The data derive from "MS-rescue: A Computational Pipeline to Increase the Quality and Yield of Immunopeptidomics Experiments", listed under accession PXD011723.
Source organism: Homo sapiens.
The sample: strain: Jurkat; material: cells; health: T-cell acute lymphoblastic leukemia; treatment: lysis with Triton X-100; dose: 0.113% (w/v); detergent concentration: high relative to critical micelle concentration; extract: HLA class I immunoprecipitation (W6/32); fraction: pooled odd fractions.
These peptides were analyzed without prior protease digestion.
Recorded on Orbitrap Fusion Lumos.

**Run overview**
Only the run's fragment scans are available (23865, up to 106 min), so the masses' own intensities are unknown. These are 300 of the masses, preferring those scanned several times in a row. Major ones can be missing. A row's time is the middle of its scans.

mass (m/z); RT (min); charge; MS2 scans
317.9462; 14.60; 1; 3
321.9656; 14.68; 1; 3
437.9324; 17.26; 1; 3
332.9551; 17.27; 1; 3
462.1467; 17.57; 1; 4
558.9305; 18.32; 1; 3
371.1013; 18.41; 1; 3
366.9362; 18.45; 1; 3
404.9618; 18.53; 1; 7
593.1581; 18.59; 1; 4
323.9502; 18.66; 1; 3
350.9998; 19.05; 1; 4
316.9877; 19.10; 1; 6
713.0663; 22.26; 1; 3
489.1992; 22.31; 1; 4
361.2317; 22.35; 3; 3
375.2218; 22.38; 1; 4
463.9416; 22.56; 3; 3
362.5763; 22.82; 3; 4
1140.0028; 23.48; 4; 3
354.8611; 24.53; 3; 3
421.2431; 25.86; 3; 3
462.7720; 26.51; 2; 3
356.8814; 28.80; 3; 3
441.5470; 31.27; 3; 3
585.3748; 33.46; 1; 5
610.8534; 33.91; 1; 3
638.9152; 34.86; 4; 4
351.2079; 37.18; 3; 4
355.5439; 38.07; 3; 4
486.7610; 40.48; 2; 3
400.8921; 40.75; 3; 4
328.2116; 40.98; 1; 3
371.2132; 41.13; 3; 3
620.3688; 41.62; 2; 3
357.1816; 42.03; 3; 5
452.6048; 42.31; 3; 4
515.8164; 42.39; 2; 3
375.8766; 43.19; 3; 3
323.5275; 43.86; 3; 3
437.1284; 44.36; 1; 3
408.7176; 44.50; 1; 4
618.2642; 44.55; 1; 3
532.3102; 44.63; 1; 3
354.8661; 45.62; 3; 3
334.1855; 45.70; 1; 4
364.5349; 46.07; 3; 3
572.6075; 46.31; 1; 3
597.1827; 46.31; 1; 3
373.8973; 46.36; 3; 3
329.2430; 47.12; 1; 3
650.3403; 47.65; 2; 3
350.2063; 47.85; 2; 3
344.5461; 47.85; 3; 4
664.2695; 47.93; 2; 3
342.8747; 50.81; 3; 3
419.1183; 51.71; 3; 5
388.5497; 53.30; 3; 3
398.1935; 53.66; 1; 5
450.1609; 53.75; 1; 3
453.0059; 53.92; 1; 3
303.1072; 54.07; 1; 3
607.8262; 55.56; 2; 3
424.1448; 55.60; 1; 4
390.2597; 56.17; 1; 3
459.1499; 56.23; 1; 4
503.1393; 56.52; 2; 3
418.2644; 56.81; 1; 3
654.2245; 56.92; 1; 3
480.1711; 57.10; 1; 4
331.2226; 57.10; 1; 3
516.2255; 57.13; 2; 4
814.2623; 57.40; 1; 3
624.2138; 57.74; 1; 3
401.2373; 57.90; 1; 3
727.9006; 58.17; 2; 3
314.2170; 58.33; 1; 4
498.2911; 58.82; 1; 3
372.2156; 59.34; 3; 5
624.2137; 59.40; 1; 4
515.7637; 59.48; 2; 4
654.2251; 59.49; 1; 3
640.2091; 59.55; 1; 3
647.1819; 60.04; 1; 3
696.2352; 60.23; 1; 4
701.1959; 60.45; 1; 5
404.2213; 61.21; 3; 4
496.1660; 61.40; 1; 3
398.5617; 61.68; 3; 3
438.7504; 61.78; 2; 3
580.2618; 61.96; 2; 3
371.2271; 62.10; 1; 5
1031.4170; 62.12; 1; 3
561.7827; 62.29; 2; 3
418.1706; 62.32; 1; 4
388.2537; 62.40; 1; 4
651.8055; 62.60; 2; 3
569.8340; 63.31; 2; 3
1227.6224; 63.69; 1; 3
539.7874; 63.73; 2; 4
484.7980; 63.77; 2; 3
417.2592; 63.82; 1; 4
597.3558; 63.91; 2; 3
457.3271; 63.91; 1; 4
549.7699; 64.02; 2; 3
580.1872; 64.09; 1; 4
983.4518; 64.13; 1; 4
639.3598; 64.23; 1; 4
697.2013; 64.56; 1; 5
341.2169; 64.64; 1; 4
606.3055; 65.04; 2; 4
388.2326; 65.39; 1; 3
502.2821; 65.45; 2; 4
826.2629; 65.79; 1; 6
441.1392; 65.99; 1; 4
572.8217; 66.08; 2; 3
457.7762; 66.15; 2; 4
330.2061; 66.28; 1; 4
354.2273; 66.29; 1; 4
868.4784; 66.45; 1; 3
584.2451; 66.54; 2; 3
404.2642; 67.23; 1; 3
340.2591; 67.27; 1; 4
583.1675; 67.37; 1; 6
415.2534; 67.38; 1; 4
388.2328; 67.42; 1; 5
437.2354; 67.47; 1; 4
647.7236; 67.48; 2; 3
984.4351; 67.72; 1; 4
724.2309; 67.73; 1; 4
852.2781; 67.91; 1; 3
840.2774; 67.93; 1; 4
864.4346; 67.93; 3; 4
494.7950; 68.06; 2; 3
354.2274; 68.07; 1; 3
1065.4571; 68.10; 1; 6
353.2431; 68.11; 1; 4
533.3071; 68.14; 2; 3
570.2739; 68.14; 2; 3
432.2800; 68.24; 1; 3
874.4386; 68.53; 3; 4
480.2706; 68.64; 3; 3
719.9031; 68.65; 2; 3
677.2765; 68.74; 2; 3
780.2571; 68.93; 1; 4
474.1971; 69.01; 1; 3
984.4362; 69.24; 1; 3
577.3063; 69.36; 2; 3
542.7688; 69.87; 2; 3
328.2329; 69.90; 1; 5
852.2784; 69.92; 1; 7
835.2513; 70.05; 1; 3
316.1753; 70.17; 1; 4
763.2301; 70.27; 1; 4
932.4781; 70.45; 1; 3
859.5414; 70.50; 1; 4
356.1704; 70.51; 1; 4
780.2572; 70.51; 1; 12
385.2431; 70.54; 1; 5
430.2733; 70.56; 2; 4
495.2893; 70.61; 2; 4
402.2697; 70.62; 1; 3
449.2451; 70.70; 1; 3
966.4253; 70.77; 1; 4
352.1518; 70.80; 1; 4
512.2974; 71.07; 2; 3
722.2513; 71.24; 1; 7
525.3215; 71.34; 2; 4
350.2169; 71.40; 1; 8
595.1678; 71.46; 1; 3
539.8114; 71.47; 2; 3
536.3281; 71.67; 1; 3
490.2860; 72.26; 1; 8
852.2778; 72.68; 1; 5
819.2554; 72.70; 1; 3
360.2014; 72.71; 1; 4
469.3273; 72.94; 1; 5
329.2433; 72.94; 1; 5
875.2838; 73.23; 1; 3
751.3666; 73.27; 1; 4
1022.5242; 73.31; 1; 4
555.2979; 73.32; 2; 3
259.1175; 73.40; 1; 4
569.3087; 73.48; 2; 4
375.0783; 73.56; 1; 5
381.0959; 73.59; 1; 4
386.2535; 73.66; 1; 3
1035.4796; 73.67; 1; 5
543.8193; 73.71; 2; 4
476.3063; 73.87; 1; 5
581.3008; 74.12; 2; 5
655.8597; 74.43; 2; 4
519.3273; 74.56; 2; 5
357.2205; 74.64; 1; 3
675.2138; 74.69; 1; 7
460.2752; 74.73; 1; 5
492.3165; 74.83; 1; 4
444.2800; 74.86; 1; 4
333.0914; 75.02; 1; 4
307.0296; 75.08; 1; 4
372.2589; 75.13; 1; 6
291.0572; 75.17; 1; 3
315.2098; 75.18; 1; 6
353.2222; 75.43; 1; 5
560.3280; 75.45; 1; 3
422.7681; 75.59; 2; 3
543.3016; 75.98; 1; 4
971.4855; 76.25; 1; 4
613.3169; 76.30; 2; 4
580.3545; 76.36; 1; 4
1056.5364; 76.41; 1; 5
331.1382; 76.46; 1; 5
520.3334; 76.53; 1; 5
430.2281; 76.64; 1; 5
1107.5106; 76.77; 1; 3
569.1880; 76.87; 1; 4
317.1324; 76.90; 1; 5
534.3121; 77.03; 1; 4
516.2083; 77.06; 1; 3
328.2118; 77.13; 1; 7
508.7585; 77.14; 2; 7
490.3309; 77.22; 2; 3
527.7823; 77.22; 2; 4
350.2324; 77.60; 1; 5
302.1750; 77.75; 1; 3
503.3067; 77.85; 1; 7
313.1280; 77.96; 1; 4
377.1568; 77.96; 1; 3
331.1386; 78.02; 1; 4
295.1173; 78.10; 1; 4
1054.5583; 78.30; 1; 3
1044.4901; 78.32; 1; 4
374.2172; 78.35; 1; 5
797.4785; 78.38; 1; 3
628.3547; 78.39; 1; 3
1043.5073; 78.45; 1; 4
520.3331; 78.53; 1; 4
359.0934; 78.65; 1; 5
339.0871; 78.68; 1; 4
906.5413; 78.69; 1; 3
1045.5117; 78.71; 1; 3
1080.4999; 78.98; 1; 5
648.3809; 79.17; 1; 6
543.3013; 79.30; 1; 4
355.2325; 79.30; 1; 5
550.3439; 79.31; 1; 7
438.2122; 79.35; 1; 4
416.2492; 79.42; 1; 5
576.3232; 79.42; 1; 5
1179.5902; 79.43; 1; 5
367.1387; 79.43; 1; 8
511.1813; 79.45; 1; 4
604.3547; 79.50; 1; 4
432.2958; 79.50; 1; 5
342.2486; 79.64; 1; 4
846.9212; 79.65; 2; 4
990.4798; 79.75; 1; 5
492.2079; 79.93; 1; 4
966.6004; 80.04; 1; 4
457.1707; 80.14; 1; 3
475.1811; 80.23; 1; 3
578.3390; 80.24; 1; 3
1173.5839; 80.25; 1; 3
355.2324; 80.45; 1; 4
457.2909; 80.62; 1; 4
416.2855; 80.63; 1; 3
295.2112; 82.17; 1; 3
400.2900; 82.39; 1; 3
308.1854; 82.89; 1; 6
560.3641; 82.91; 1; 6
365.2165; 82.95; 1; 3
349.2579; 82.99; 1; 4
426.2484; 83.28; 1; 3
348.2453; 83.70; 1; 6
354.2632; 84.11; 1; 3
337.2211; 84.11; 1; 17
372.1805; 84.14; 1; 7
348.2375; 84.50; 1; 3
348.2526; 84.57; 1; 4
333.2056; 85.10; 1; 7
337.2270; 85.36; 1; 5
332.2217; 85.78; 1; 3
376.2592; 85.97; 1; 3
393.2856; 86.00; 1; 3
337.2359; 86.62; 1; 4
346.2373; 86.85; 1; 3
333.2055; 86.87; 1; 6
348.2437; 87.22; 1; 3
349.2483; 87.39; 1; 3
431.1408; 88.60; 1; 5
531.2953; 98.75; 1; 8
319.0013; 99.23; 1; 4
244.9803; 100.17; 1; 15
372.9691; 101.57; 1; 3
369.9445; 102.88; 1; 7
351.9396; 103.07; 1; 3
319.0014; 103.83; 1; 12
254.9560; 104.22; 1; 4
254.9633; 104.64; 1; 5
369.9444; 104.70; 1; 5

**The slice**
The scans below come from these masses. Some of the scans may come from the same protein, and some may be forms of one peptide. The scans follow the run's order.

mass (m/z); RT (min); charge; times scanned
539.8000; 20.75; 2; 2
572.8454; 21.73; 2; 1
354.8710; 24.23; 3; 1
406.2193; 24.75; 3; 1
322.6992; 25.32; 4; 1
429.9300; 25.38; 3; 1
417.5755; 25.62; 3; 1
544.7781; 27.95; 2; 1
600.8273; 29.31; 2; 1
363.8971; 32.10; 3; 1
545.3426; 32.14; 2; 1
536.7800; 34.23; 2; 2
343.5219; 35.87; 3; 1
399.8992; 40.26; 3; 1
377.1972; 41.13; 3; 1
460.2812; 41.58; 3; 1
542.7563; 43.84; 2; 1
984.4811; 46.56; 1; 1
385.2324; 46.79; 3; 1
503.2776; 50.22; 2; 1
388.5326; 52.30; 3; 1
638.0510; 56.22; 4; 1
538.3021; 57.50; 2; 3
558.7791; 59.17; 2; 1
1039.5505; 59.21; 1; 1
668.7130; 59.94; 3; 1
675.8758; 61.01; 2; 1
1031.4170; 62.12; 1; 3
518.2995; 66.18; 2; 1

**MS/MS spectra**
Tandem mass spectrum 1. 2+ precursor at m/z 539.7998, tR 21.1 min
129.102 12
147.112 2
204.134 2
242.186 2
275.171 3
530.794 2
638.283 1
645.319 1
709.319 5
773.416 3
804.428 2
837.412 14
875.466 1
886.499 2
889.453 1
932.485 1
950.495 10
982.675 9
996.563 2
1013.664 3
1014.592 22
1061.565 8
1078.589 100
Identified fragments: 129.102 (y1-H2O), 147.112 (y1), 204.134 (y2), 242.186 (b2), 275.171 (y3), 530.794 (parent-H2O^2), 638.283 (y6), 645.319 (y7-CH4SO), 709.319 (y7), 773.416 (y8-CH4SO), 804.428 (b7), 837.412 (y8), 875.466 (b8), 886.499 (y9-CH4SO), 932.485 (b9), 950.495 (y9), 1078.589 (parent)
Peptide candidates: {"KLKATM[Oxidation]DAGK": "very strong, 99%"}

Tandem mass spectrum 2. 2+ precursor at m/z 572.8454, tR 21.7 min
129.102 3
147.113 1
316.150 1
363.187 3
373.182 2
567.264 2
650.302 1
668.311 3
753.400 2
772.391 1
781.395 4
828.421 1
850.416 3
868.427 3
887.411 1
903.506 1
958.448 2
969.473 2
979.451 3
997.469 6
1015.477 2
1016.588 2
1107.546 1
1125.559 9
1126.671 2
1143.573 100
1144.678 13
Identified fragments: 129.102 (y1-H2O), 147.113 (y1), 903.506 (y7), 1016.588 (y8), 1144.678 (parent)
Peptide candidates: {"KLFDKHKTK": "strong, 90%"}
Looks chimeric with: RTDGHTLSEK (2+), giving 363.187 (y3), 373.182 (b3), 567.264 (b5), 668.311 (b6), 781.395 (b7), 868.427 (b8), 997.469 (b9)

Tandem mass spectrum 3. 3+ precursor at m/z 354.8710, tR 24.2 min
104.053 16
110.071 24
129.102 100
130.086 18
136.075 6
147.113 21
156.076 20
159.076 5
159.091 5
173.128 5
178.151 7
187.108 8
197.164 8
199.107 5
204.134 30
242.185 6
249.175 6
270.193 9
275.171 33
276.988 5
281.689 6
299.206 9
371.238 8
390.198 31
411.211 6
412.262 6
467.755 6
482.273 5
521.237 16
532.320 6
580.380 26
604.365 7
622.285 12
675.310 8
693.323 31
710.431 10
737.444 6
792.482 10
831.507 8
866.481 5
Compared with scan 1, the neutral mass is about 15.99 Da lighter. The peaks in common include scan 1's b2, y1, y2 and y3. Moved by the same mass: that scan's y6 to 622.285, y7 to 693.323.
Identified fragments: 104.053 (immonium M), 129.102 (y1-H2O), 130.086 (y1-NH3), 147.113 (y1), 187.108 (y2-NH3), 204.134 (y2), 242.185 (b2), 275.171 (y3), 390.198 (y4), 411.211 (y8^2), 467.755 (y9^2), 521.237 (y5), 622.285 (y6), 675.310 (y7-H2O), 693.323 (y7)
Peptide candidates: {"KLKATMDAGK": "very strong, 99%"}

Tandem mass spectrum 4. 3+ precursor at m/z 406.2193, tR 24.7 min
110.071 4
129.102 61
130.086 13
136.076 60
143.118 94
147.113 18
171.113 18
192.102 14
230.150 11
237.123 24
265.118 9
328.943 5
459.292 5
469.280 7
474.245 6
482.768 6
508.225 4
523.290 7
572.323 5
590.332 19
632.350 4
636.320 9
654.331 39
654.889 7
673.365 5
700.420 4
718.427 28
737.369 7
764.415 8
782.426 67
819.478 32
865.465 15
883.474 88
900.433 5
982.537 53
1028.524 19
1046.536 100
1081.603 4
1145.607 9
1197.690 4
Identified fragments: 129.102 (y1-H2O), 130.086 (y1-NH3), 136.076 (immonium Y), 143.118 (a2), 147.113 (y1), 171.113 (b2), 230.150 (int(TK)), 237.123 (int(YT-CO)), 265.118 (int(YT)), 459.292 (y4-CH4SO), 508.225 (int(TKMM[Oxidation])), 523.290 (y4), 590.332 (y5-CH4SO), 636.320 (y5-H2O), 654.331 (y5), 718.427 (y6-CH4SO), 764.415 (y6-H2O), 782.426 (y6), 819.478 (y7-CH4SO), 865.465 (y7-H2O), 883.474 (y7), 982.537 (y8-CH4SO), 1028.524 (y8-H2O), 1046.536 (y8), 1081.603 (y9-CH4SO), 1145.607 (y9)
Peptide candidates: {"AVYTKMM[Oxidation]TKK": "strong, 95%"}

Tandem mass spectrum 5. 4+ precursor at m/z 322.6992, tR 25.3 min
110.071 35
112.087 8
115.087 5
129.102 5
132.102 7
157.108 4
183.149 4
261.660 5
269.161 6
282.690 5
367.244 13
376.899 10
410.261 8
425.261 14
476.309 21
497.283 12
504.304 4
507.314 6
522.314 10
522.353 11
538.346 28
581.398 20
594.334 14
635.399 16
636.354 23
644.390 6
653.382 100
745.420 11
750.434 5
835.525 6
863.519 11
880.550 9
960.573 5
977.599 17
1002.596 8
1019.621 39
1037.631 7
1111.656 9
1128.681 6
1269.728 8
Identified fragments: 110.071 (immonium H), 112.087 (immonium R-NH3), 132.102 (y1), 269.161 (y2), 367.244 (int(PLR)), 410.261 (b3), 425.261 (y3), 497.283 (int(PRKD)), 504.304 (int(PLRH)), 538.346 (y4), 594.334 (int(PRKDP)), 635.399 (y5), 636.354 (b5-NH3), 644.390 (parent^2), 653.382 (b5), 750.434 (b6), 835.525 (a7), 863.519 (b7), 1002.596 (b8-NH3), 1019.621 (b8)
Peptide candidates: {"RPRKDPLRHL": "very strong, 99%"}

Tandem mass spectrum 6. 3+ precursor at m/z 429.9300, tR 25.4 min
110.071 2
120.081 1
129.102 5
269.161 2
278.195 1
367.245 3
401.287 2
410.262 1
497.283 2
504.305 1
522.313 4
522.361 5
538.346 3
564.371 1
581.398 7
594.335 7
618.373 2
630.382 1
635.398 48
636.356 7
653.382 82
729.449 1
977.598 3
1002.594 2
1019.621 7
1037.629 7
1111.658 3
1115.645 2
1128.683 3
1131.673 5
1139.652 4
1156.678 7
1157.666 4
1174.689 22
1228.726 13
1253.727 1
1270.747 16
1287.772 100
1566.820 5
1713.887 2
The same neutral mass as scan 5, in a different charge state and at about the same time. Shared peaks include scan 5's b3, b5, b8, y2, y4 and y5.
Identified fragments: 110.071 (immonium H), 269.161 (y2), 367.245 (int(PLR)), 410.262 (b3), 497.283 (int(PRKD)), 504.305 (int(PLRH)), 538.346 (y4), 594.335 (int(PRKDP)), 618.373 (y5-NH3), 635.398 (y5), 636.356 (b5-NH3), 653.382 (b5), 1002.594 (b8-NH3), 1019.621 (b8), 1128.683 (a9), 1131.673 (y9), 1139.652 (b9-NH3), 1156.678 (b9), 1287.772 (parent)
Peptide candidates: {"RPRKDPLRHL": "very strong, 99%"}

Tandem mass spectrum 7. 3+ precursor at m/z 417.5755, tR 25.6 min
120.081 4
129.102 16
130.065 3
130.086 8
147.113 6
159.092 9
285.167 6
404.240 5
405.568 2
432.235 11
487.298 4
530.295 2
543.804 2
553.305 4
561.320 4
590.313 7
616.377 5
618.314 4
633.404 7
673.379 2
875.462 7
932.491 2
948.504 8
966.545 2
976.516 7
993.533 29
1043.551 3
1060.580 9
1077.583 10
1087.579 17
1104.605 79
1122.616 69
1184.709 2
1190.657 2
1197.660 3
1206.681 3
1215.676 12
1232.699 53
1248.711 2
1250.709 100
Identified fragments: 120.081 (immonium F), 129.102 (y1-H2O), 130.086 (y1-NH3), 147.113 (y1), 159.092 (immonium W), 285.167 (b2), 404.240 (a3), 432.235 (b3), 487.298 (int(TRTK)), 543.804 (b8-H2O^2), 616.377 (y5-NH3), 618.314 (b4), 633.404 (y5), 875.462 (b6), 966.545 (y7), 976.516 (b7), 1077.583 (y8-NH3), 1087.579 (b8-NH3), 1104.605 (b8), 1250.709 (parent)
Peptide candidates: {"RQFWTRTKK": "very strong, 99%"}

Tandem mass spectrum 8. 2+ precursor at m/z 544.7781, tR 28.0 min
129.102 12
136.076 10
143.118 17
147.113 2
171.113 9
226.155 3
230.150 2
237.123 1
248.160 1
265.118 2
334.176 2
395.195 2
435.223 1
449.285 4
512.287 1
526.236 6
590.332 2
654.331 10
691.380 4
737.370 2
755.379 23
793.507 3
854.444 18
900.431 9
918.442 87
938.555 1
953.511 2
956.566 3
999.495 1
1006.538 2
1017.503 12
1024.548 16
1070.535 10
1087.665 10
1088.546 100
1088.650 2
Relative to scan 4, this peptide measures about 128.09 Da lighter. Shared peaks include scan 4's b2 and y1. Moved by the same mass: scan 4's y4 to 395.195 (y3 here), y5 to 526.236 (y4 here), y6 to 654.331 (y5 here), y7 to 755.379 (y6 here), y8 to 918.442 (y7 here).
Identified fragments: 129.102 (y1-H2O), 136.076 (immonium Y), 143.118 (a2), 147.113 (y1), 171.113 (b2), 230.150 (y2-H2O), 237.123 (int(YT-CO)), 248.160 (y2), 265.118 (int(YT)), 334.176 (b3), 395.195 (y3), 435.223 (b4), 526.236 (y4), 590.332 (y5-CH4SO), 654.331 (y5), 691.380 (y6-CH4SO), 737.370 (y6-H2O), 755.379 (y6), 854.444 (y7-CH4SO), 900.431 (y7-H2O), 918.442 (y7), 953.511 (y8-CH4SO), 999.495 (y8-H2O), 1017.503 (y8), 1088.546 (parent)
Peptide candidates: {"AVYTKMM[Oxidation]TK": "strong, 95%"}

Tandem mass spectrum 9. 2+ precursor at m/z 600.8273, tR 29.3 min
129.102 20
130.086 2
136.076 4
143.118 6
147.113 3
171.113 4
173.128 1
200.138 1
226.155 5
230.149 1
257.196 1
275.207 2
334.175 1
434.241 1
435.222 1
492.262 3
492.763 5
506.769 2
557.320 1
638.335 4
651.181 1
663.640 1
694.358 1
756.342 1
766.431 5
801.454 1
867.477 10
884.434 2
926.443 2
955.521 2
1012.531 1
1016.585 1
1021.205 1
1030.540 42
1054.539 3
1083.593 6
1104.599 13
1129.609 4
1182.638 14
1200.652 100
Compared with scan 4, this peptide measures about 16.00 Da lighter. Shared peaks include scan 4's b2 and y1. Moved by the same mass: scan 4's y5 to 638.335, y6 to 766.431, y7 to 867.477, y8 to 1030.540, y9 to 1129.609.
Identified fragments: 129.102 (y1-H2O), 130.086 (y1-NH3), 136.076 (immonium Y), 143.118 (a2), 147.113 (y1), 171.113 (b2), 257.196 (y2-H2O), 275.207 (y2), 334.175 (b3), 434.241 (y7^2), 435.222 (b4), 506.769 (y8-H2O^2), 638.335 (y5), 694.358 (b6), 766.431 (y6), 867.477 (y7), 926.443 (b8), 1012.531 (y8-H2O), 1030.540 (y8), 1054.539 (b9), 1129.609 (y9), 1200.652 (parent)
Peptide candidates: {"AVYTKMMTKK": "very strong, 99%"}

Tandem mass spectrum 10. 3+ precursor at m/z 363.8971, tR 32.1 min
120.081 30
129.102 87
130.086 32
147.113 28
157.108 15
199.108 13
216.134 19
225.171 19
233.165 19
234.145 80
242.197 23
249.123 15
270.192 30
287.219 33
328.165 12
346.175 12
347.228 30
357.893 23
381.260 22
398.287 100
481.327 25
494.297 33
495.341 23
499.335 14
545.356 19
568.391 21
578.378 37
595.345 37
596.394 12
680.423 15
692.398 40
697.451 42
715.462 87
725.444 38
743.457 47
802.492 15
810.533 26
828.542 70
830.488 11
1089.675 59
Identified fragments: 120.081 (immonium F), 129.102 (y1-H2O), 130.086 (y1-NH3), 147.113 (y1), 199.108 (int(PT)), 216.134 (y2-H2O), 234.145 (y2), 242.197 (a2), 249.123 (int(TF)), 270.192 (b2), 328.165 (int(PTF-H2O)), 346.175 (int(PTF)), 347.228 (y3), 357.893 (parent-H2O^3), 381.260 (b3-NH3), 398.287 (b3), 494.297 (y4), 495.341 (b4), 568.391 (a5), 578.378 (b5-H2O), 595.345 (y5), 596.394 (b5), 692.398 (y6), 715.462 (a6), 725.444 (b6-H2O), 743.457 (b6), 1089.675 (parent)
Peptide candidates: {"RLKPTFISK": "very strong, 99%"}

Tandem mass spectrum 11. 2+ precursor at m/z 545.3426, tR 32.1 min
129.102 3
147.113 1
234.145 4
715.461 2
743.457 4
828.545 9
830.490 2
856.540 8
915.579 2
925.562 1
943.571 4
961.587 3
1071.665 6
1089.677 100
Identified fragments: 129.102 (y1-H2O), 147.113 (y1), 234.145 (y2), 715.461 (a6), 743.457 (b6), 828.545 (a7), 856.540 (b7), 915.579 (a8), 925.562 (b8-H2O), 943.571 (b8), 1089.677 (parent)
Peptide candidates: {"QLRVFVLSK": "moderate, 65%", "GAVRVLFLSK": "very weak, 20%", "none of these": "very weak, 15%"}
The fragments do not clearly separate these candidates.

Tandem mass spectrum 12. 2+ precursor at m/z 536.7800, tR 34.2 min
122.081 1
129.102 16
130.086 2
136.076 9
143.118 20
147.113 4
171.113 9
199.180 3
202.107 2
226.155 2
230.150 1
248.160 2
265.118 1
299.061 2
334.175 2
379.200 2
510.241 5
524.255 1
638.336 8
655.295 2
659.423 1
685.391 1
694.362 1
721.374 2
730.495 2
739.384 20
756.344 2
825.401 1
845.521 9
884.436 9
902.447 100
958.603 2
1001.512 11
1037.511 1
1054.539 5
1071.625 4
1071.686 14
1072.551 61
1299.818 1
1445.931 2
Against scan 8, this peptide measures about 16.00 Da lighter. Recurring here: that scan's b2, b3, y1 and y2. Moved by the same mass: scan 8's y3 to 379.200, y4 to 510.241, y5 to 638.336, y6 to 739.384, y7 to 902.447.
Identified fragments: 129.102 (y1-H2O), 130.086 (y1-NH3), 136.076 (immonium Y), 143.118 (a2), 147.113 (y1), 171.113 (b2), 230.150 (y2-H2O), 248.160 (y2), 265.118 (int(YT)), 334.175 (b3), 379.200 (y3), 510.241 (y4), 524.255 (int(YTKM)), 638.336 (y5), 694.362 (b6), 721.374 (y6-H2O), 739.384 (y6), 825.401 (b7), 884.436 (y7-H2O), 902.447 (y7), 1001.512 (y8), 1072.551 (parent)
Peptide candidates: {"AVYTKMMTK": "very strong, 99%"}

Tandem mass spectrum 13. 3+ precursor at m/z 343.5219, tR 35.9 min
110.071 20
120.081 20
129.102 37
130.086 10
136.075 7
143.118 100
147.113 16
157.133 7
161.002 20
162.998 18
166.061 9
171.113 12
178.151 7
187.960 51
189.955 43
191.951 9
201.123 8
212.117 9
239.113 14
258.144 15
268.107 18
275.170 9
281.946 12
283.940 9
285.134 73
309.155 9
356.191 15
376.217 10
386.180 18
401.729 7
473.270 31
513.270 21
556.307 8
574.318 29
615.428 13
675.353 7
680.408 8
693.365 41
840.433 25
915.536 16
Identified fragments: 110.071 (immonium H), 120.081 (immonium F), 129.102 (y1-H2O), 130.086 (y1-NH3), 143.118 (a2), 147.113 (y1), 171.113 (b2), 239.113 (int(HT)), 258.144 (y2-NH3), 275.170 (y2), 285.134 (int(FH)), 356.191 (y6^2), 376.217 (y3), 386.180 (int(FHT)), 473.270 (y4), 556.307 (y5-H2O), 574.318 (y5), 693.365 (y6-H2O), 840.433 (y7-H2O)
Peptide candidates: {"GLFHTPTQK": "very strong, 99%"}

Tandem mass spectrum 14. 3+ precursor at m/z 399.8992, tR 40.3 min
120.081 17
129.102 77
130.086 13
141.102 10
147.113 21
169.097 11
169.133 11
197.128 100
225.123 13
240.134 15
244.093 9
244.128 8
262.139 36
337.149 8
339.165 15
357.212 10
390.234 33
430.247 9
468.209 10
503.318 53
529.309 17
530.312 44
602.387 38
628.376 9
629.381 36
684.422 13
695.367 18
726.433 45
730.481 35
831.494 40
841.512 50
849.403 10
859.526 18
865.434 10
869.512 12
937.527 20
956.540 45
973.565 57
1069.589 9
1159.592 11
Identified fragments: 129.102 (y1-H2O), 130.086 (y1-NH3), 147.113 (y1), 197.128 (a2), 225.123 (b2), 244.093 (int(NE)), 244.128 (y2-H2O), 262.139 (y2), 339.165 (b3), 357.212 (int(EKV)), 390.234 (y3), 468.209 (b4), 503.318 (y4), 602.387 (y5), 695.367 (b6), 730.481 (y6), 841.512 (y7-H2O), 859.526 (y7), 956.540 (y8-NH3), 973.565 (y8)
Peptide candidates: {"[Gln->pyro-Glu]-QLNEKVLKDK": "very strong, 99%"}

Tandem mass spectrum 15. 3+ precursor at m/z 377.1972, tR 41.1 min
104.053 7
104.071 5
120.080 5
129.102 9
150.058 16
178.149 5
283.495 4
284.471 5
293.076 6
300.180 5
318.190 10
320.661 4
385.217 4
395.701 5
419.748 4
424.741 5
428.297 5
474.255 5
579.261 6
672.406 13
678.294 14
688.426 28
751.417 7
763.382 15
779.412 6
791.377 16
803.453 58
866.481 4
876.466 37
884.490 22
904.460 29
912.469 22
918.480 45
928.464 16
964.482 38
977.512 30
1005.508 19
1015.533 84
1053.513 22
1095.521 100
Identified fragments: 104.053 (immonium M), 150.058 (y1), 688.426 (y5), 803.453 (y6), 918.480 (y7), 1015.533 (y8)
Peptide candidates: {"NPDDRRIIM": "very strong, 99%"}

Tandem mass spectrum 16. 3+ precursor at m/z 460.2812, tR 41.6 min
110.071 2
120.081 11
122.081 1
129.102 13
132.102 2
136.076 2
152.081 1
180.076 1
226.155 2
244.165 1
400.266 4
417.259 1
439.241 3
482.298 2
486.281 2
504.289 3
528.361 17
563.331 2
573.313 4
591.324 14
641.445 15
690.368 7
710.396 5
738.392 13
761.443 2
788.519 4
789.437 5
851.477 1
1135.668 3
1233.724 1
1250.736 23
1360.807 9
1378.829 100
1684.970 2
Identified fragments: 120.081 (immonium F), 129.102 (y1-H2O), 226.155 (y2-H2O), 244.165 (y2), 400.266 (y3), 417.259 (b3), 486.281 (b4-H2O), 504.289 (b4), 528.361 (y4), 563.331 (a5), 573.313 (b5-H2O), 591.324 (b5), 641.445 (y5), 710.396 (a6), 738.392 (b6), 788.519 (y6), 851.477 (b7), 1135.668 (b9), 1378.829 (parent)
Peptide candidates: {"RLFSSFLKRPK": "very strong, 99%"}

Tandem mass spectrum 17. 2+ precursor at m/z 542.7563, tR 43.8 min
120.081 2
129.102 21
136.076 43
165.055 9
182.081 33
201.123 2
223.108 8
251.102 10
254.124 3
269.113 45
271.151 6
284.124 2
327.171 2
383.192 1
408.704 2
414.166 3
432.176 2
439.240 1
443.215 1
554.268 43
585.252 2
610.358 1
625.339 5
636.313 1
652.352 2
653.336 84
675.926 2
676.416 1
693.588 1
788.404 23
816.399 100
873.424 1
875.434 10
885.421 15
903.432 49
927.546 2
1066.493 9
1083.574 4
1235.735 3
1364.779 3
Identified fragments: 136.076 (immonium Y), 182.081 (y1), 251.102 (y2-H2O), 254.124 (b2-NH3), 269.113 (y2), 271.151 (b2), 284.124 (int(PAD)), 327.171 (b6^2), 383.192 (int(PADV)), 408.704 (b7^2), 414.166 (y3-H2O), 432.176 (y3), 439.240 (b4), 443.215 (b8-H2O^2), 554.268 (b5), 625.339 (a6), 636.313 (b6-NH3), 653.336 (b6), 788.404 (a7), 816.399 (b7), 875.434 (a8), 885.421 (b8-H2O), 903.432 (b8)
Peptide candidates: {"NRPADVYSY": "very strong, 99%"}

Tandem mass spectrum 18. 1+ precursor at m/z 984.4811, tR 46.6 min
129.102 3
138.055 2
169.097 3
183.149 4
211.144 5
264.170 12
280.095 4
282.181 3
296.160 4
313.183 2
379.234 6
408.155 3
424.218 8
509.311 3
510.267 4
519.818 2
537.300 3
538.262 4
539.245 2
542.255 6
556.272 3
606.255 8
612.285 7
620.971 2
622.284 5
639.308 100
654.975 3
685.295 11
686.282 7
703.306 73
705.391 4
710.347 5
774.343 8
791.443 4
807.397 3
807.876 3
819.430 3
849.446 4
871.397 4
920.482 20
Identified fragments: 183.149 (a2), 211.144 (b2), 280.095 (y2), 282.181 (b3), 296.160 (int(PPT)), 379.234 (b4), 408.155 (y3), 424.218 (int(PPTQ)), 538.262 (int(PPTQN)), 542.255 (y5-CH4SO), 606.255 (y5), 639.308 (y6-CH4SO), 685.295 (y6-H2O), 686.282 (y6-NH3), 703.306 (y6), 705.391 (b7), 710.347 (y7-CH4SO), 774.343 (y7), 791.443 (a8), 807.397 (y8-CH4SO), 819.430 (b8), 871.397 (y8), 920.482 (parent-CH4SO)
Peptide candidates: {"LPAPPTQNM[Oxidation]": "very strong, 99%"}

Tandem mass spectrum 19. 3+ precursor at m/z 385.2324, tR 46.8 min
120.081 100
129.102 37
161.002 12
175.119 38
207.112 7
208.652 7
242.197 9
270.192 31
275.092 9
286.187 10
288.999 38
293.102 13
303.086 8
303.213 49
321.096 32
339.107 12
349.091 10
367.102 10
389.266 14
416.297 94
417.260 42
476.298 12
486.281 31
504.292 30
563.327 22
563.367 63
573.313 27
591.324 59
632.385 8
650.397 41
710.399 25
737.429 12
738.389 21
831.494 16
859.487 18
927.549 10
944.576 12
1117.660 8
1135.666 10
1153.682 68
Relative to scan 16, the neutral mass is about 225.15 Da lighter. Recurring here: scan 16's b3, b4, b5 and b6. Moved by the same mass: that scan's y3 to 175.119 (y1 here), y4 to 303.213 (y2 here), y5 to 416.297 (y3 here), y6 to 563.367 (y4 here).
Identified fragments: 120.081 (immonium F), 175.119 (y1), 208.652 (y3^2), 242.197 (a2), 270.192 (b2), 286.187 (y2-NH3), 303.213 (y2), 389.266 (a3), 416.297 (y3), 417.260 (b3), 476.298 (a4), 486.281 (b4-H2O), 504.292 (b4), 563.327 (a5), 563.367 (y4), 573.313 (b5-H2O), 591.324 (b5), 632.385 (y5-H2O), 650.397 (y5), 710.399 (a6), 737.429 (y6), 738.389 (b6), 1153.682 (parent)
Peptide candidates: {"RLFSSFLKR": "very strong, 99%"}

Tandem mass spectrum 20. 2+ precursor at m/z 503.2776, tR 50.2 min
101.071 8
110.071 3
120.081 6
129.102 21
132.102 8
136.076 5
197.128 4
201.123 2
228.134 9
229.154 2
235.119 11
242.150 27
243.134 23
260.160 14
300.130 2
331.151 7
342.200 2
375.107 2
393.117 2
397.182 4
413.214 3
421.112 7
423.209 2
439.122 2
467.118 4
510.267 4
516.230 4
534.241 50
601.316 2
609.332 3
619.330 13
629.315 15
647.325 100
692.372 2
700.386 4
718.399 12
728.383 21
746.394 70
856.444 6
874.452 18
Identified fragments: 101.071 (immonium Q), 110.071 (immonium H), 132.102 (y1), 228.134 (int(VQ)), 235.119 (b2), 242.150 (y2-H2O), 243.134 (y2-NH3), 260.160 (y2), 300.130 (int(NGQ)), 331.151 (b3-H2O), 342.200 (y3-NH3), 397.182 (int(PNGQ)), 413.214 (int(NGQI)), 510.267 (int(PNGQI)), 516.230 (b5-H2O), 534.241 (b5), 609.332 (int(PNGQIV)), 619.330 (a6), 629.315 (b6-H2O), 647.325 (b6), 718.399 (a7), 728.383 (b7-H2O), 746.394 (b7), 856.444 (b8-H2O), 874.452 (b8)
Peptide candidates: {"HPNGQIVQL": "very strong, 99%"}

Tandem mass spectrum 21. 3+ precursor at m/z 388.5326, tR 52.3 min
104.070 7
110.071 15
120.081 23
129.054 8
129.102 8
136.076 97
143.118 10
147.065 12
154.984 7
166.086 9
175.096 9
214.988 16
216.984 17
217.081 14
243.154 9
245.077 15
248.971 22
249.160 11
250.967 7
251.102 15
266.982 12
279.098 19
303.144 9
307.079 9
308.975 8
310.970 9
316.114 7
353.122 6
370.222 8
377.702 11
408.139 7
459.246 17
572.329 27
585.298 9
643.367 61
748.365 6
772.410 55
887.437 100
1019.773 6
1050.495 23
Identified fragments: 110.071 (immonium H), 120.081 (immonium F), 136.076 (immonium Y), 166.086 (y1), 217.081 (int(DE-CO)), 245.077 (int(DE)), 249.160 (a2), 251.102 (int(YD-CO)), 279.098 (int(YD)), 303.144 (y2), 316.114 (int(DEA)), 377.702 (y6-H2O^2), 408.139 (int(YDE)), 459.246 (y3), 572.329 (y4), 643.367 (y5), 772.410 (y6), 887.437 (y7), 1050.495 (y8)
Peptide candidates: {"LYDEAIRHF": "very strong, 99%"}

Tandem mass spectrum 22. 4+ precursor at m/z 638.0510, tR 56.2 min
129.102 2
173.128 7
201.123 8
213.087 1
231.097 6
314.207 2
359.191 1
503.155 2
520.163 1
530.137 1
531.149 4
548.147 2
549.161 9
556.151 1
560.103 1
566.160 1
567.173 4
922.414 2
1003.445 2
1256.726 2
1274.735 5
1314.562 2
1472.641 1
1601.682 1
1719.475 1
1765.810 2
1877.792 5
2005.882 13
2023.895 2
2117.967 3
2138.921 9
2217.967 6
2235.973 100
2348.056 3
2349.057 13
Identified fragments: 173.128 (a2), 201.123 (b2), 213.087 (y2-H2O), 231.097 (y2), 314.207 (b3), 359.191 (y3), 922.414 (y8), 1003.445 (y17-H2O^2), 1765.810 (y15), 2005.882 (y17-H2O), 2023.895 (y17), 2138.921 (y18), 2217.967 (y19-H2O), 2235.973 (y19), 2349.057 (y20)
Peptide candidates: {"SLIPDEEEEKEEAKSAEFEKPD": "strong, 90%"}

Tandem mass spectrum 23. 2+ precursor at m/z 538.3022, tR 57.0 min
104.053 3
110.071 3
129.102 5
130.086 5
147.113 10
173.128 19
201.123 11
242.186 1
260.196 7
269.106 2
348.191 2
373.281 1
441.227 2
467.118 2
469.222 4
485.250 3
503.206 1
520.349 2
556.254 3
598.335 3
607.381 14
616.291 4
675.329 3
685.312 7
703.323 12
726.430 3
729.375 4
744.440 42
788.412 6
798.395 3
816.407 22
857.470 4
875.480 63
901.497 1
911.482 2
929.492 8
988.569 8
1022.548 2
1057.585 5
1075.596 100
Identified fragments: 104.053 (immonium M), 110.071 (immonium H), 129.102 (y1-H2O), 130.086 (y1-NH3), 147.113 (y1), 173.128 (a2), 201.123 (b2), 242.186 (y2-H2O), 260.196 (y2), 269.106 (int(MH)), 348.191 (int(SFI)), 373.281 (y3), 441.227 (a4), 469.222 (b4), 485.250 (int(HSFI)), 503.206 (int(MHSF)), 520.349 (y4), 556.254 (b5), 607.381 (y5), 675.329 (a6), 685.312 (b6-H2O), 703.323 (b6), 726.430 (y6-H2O), 744.440 (y6), 788.412 (a7), 798.395 (b7-H2O), 816.407 (b7), 857.470 (y7-H2O), 875.480 (y7), 901.497 (a8), 911.482 (b8-H2O), 929.492 (b8), 988.569 (y8), 1075.596 (parent)
Peptide candidates: {"SLMHSFILK": "very strong, 99%"}

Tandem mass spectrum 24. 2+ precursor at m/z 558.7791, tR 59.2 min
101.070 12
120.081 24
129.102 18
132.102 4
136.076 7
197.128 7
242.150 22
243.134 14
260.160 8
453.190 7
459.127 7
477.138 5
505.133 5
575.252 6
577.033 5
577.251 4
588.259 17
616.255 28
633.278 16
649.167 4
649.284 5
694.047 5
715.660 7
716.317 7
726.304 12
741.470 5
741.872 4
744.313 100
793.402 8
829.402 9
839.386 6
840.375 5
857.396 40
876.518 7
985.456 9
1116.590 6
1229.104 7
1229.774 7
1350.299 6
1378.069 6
Identified fragments: 101.070 (immonium Q), 132.102 (y1), 136.076 (immonium Y), 242.150 (y2-H2O), 243.134 (y2-NH3), 260.160 (y2), 453.190 (b4), 588.259 (a5), 616.255 (b5), 716.317 (a6), 726.304 (b6-H2O), 744.313 (b6), 793.402 (b7-CH4SO), 829.402 (a7), 839.386 (b7-H2O), 840.375 (b7-NH3), 857.396 (b7), 985.456 (b8)
Peptide candidates: {"HPM[Oxidation]AYQLQL": "very strong, 99%"}

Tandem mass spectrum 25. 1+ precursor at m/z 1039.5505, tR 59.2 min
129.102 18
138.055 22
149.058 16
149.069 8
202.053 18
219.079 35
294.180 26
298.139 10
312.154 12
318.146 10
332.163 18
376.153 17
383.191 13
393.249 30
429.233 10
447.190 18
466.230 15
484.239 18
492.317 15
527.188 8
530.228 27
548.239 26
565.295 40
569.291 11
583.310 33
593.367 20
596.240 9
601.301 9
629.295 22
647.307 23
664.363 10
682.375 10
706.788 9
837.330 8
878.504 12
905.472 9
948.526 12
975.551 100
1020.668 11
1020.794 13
Identified fragments: 129.102 (y1-H2O), 219.079 (b2), 294.180 (y2), 332.163 (b3), 376.153 (int(M[Oxidation]LD)), 383.191 (b4-CH4SO), 393.249 (y3), 429.233 (int(LDTV)), 447.190 (b4), 484.239 (b5-CH4SO), 492.317 (y4), 530.228 (b5-H2O), 548.239 (b5), 583.310 (b6-CH4SO), 593.367 (y5), 629.295 (b6-H2O), 647.307 (b6), 682.375 (b7-CH4SO), 975.551 (parent-CH4SO)
Peptide candidates: {"AM[Oxidation]LDTVVFK": "very strong, 99%"}

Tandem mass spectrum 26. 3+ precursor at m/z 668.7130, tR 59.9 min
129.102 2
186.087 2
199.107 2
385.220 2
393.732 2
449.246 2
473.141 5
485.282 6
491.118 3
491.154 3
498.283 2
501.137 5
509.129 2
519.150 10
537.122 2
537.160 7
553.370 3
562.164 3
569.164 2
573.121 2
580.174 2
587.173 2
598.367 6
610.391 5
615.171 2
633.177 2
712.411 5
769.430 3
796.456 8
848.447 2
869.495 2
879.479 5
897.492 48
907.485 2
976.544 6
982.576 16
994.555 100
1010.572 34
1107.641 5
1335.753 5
Identified fragments: 129.102 (y1-H2O), 186.087 (int(GQ)), 199.107 (int(PT)), 385.220 (b7^2), 449.246 (b8^2), 485.282 (b4), 553.370 (y5), 598.367 (b5), 610.391 (y6), 712.411 (b6), 769.430 (b7), 796.456 (y8), 869.495 (a8), 879.479 (b8-H2O), 897.492 (b8), 976.544 (y10-H2O), 982.576 (a9), 994.555 (y10), 1010.572 (b9)
Peptide candidates: {"RTLNINGQIPTGEGPPLVK": "very strong, 99%"}

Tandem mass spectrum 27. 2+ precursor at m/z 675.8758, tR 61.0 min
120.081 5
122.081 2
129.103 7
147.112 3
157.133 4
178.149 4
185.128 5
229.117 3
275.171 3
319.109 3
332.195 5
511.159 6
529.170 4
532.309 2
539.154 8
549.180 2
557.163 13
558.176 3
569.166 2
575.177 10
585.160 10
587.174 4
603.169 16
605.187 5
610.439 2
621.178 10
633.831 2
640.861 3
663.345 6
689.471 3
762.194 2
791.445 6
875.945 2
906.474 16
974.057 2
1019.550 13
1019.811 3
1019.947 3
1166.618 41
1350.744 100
Identified fragments: 120.081 (immonium F), 129.103 (y1-H2O), 147.112 (y1), 157.133 (a2), 185.128 (b2), 275.171 (y2), 332.195 (b3), 532.309 (y5), 663.345 (y6), 791.445 (y7), 906.474 (y8), 1019.550 (y9), 1166.618 (y10), 1350.744 (parent)
Peptide candidates: {"ALFLDKMGSLQK": "very strong, 99%"}

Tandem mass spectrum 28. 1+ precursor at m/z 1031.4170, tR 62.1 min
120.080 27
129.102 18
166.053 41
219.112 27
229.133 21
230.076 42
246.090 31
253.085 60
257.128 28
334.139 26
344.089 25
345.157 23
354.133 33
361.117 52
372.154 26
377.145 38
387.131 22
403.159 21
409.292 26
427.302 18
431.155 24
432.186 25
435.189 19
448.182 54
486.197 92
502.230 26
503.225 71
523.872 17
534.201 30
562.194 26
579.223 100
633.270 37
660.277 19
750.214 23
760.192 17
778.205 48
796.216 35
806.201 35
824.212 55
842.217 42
Identified fragments: 120.080 (immonium F), 166.053 (y1), 219.112 (b2), 253.085 (y2), 334.139 (b3), 345.157 (int(NMV)), 354.133 (y3), 361.117 (int(DNM)), 377.145 (int(FDN)), 431.155 (b4-NH3), 435.189 (y4-H2O), 448.182 (b4), 562.194 (b5-NH3), 579.223 (b5), 660.277 (b6-H2O)
Peptide candidates: {"AFDNMVTSM[Oxidation]": "very strong, 99%"}

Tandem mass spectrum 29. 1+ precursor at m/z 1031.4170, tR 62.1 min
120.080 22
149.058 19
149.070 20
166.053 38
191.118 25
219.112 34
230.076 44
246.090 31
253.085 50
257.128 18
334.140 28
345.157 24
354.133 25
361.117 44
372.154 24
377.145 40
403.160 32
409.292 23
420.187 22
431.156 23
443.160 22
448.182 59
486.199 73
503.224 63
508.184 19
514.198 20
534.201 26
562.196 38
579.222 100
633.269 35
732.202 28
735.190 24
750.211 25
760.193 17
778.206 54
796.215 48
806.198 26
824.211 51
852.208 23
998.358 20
The same precursor as scan 28 and at about the same time. Recurring here: that scan's b2, b3, b4, b5, y1, y2 and y3.
Identified fragments: 120.080 (immonium F), 166.053 (y1), 191.118 (a2), 219.112 (b2), 253.085 (y2), 334.140 (b3), 345.157 (int(NMV)), 354.133 (y3), 361.117 (int(DNM)), 377.145 (int(FDN)), 420.187 (a4), 431.156 (b4-NH3), 448.182 (b4), 508.184 (int(FDNM)), 562.196 (b5-NH3), 579.222 (b5)
Peptide candidates: {"AFDNMVTSM[Oxidation]": "very strong, 99%"}

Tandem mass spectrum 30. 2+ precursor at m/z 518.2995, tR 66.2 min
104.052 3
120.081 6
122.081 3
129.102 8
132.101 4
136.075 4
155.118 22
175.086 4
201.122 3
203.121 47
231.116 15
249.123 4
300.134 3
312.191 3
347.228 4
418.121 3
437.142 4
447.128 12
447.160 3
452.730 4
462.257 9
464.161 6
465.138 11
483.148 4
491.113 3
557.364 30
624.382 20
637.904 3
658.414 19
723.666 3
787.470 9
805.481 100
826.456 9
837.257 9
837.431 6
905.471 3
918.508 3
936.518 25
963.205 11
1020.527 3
Identified fragments: 104.052 (immonium M), 120.081 (immonium F), 129.102 (y1-H2O), 201.122 (int(TV)), 203.121 (a2), 231.116 (b2), 249.123 (int(FT)), 312.191 (int(TPL)), 347.228 (y3), 557.364 (y5), 658.414 (y6), 787.470 (y7-H2O), 805.481 (y7), 918.508 (y8-H2O), 936.518 (y8)
Peptide candidates: {"VMFTPLTVK": "very strong, 99%"}

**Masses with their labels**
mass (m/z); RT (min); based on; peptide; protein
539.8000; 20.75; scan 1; KLKATM[Oxidation]DAGK; AK2
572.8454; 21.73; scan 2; KLFDKHKTK; DGAT2
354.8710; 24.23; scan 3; KLKATMDAGK; AK2
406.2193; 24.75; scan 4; AVYTKMM[Oxidation]TKK; G6PD
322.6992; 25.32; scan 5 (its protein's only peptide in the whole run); RPRKDPLRHL; ELAC2 (rests on one peptide)
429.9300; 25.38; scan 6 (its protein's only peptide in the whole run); RPRKDPLRHL; ELAC2 (rests on one peptide)
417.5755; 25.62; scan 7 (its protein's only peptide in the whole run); RQFWTRTKK; MRPL55 (rests on one peptide)
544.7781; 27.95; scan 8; AVYTKMM[Oxidation]TK; G6PD
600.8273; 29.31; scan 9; AVYTKMMTKK; G6PD
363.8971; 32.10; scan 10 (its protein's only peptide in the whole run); RLKPTFISK; CRLS1 (rests on one peptide)
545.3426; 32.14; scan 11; QLRVFVLSK (uncertain); -
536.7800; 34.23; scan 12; AVYTKMMTK; G6PD
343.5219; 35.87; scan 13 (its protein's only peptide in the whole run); GLFHTPTQK; PELI2 (rests on one peptide)
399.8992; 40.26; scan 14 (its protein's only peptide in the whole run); [Gln->pyro-Glu]-QLNEKVLKDK; WBP11 (rests on one peptide)
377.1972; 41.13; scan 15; NPDDRRIIM; TYMS
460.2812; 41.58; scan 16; RLFSSFLKRPK; EPB41
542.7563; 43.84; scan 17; NRPADVYSY; LPIN1
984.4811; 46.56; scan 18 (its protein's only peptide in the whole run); LPAPPTQNM[Oxidation]; SS18L1 (or a close relative) (rests on one peptide)
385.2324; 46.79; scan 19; RLFSSFLKR; EPB41
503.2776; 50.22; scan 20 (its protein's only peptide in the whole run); HPNGQIVQL; MGA (rests on one peptide)
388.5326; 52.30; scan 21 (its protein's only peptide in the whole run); LYDEAIRHF; TTC13 (rests on one peptide)
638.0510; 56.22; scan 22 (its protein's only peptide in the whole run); SLIPDEEEEKEEAKSAEFEKPD; ZCCHC17 (rests on one peptide)
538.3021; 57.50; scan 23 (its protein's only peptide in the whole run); SLMHSFILK; DYNLRB1 (rests on one peptide)
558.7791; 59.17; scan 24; HPM[Oxidation]AYQLQL; CSNK2B
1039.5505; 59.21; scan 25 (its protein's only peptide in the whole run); AM[Oxidation]LDTVVFK; PSMD14 (rests on one peptide)
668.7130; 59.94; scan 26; RTLNINGQIPTGEGPPLVK; EPB41
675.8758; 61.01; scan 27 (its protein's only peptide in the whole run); ALFLDKMGSLQK; EDRF1 (rests on one peptide)
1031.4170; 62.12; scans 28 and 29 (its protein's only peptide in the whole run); AFDNMVTSM[Oxidation]; TRAPPC2L (rests on one peptide)
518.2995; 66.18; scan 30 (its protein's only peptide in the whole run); VMFTPLTVK; EIF3F (rests on one peptide)

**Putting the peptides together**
- Scans 4, 8, 9 and 12: 2 peptides of Glucose-6-phosphate 1-dehydrogenase (G6PD, P11413). These scans cover residues 399-408 of its 515 residues.
- Scans 16, 19 and 26: 3 peptides of Protein 4.1 (EPB41, P11171). These scans cover residues 81-91 and 715-733 of its 864 residues.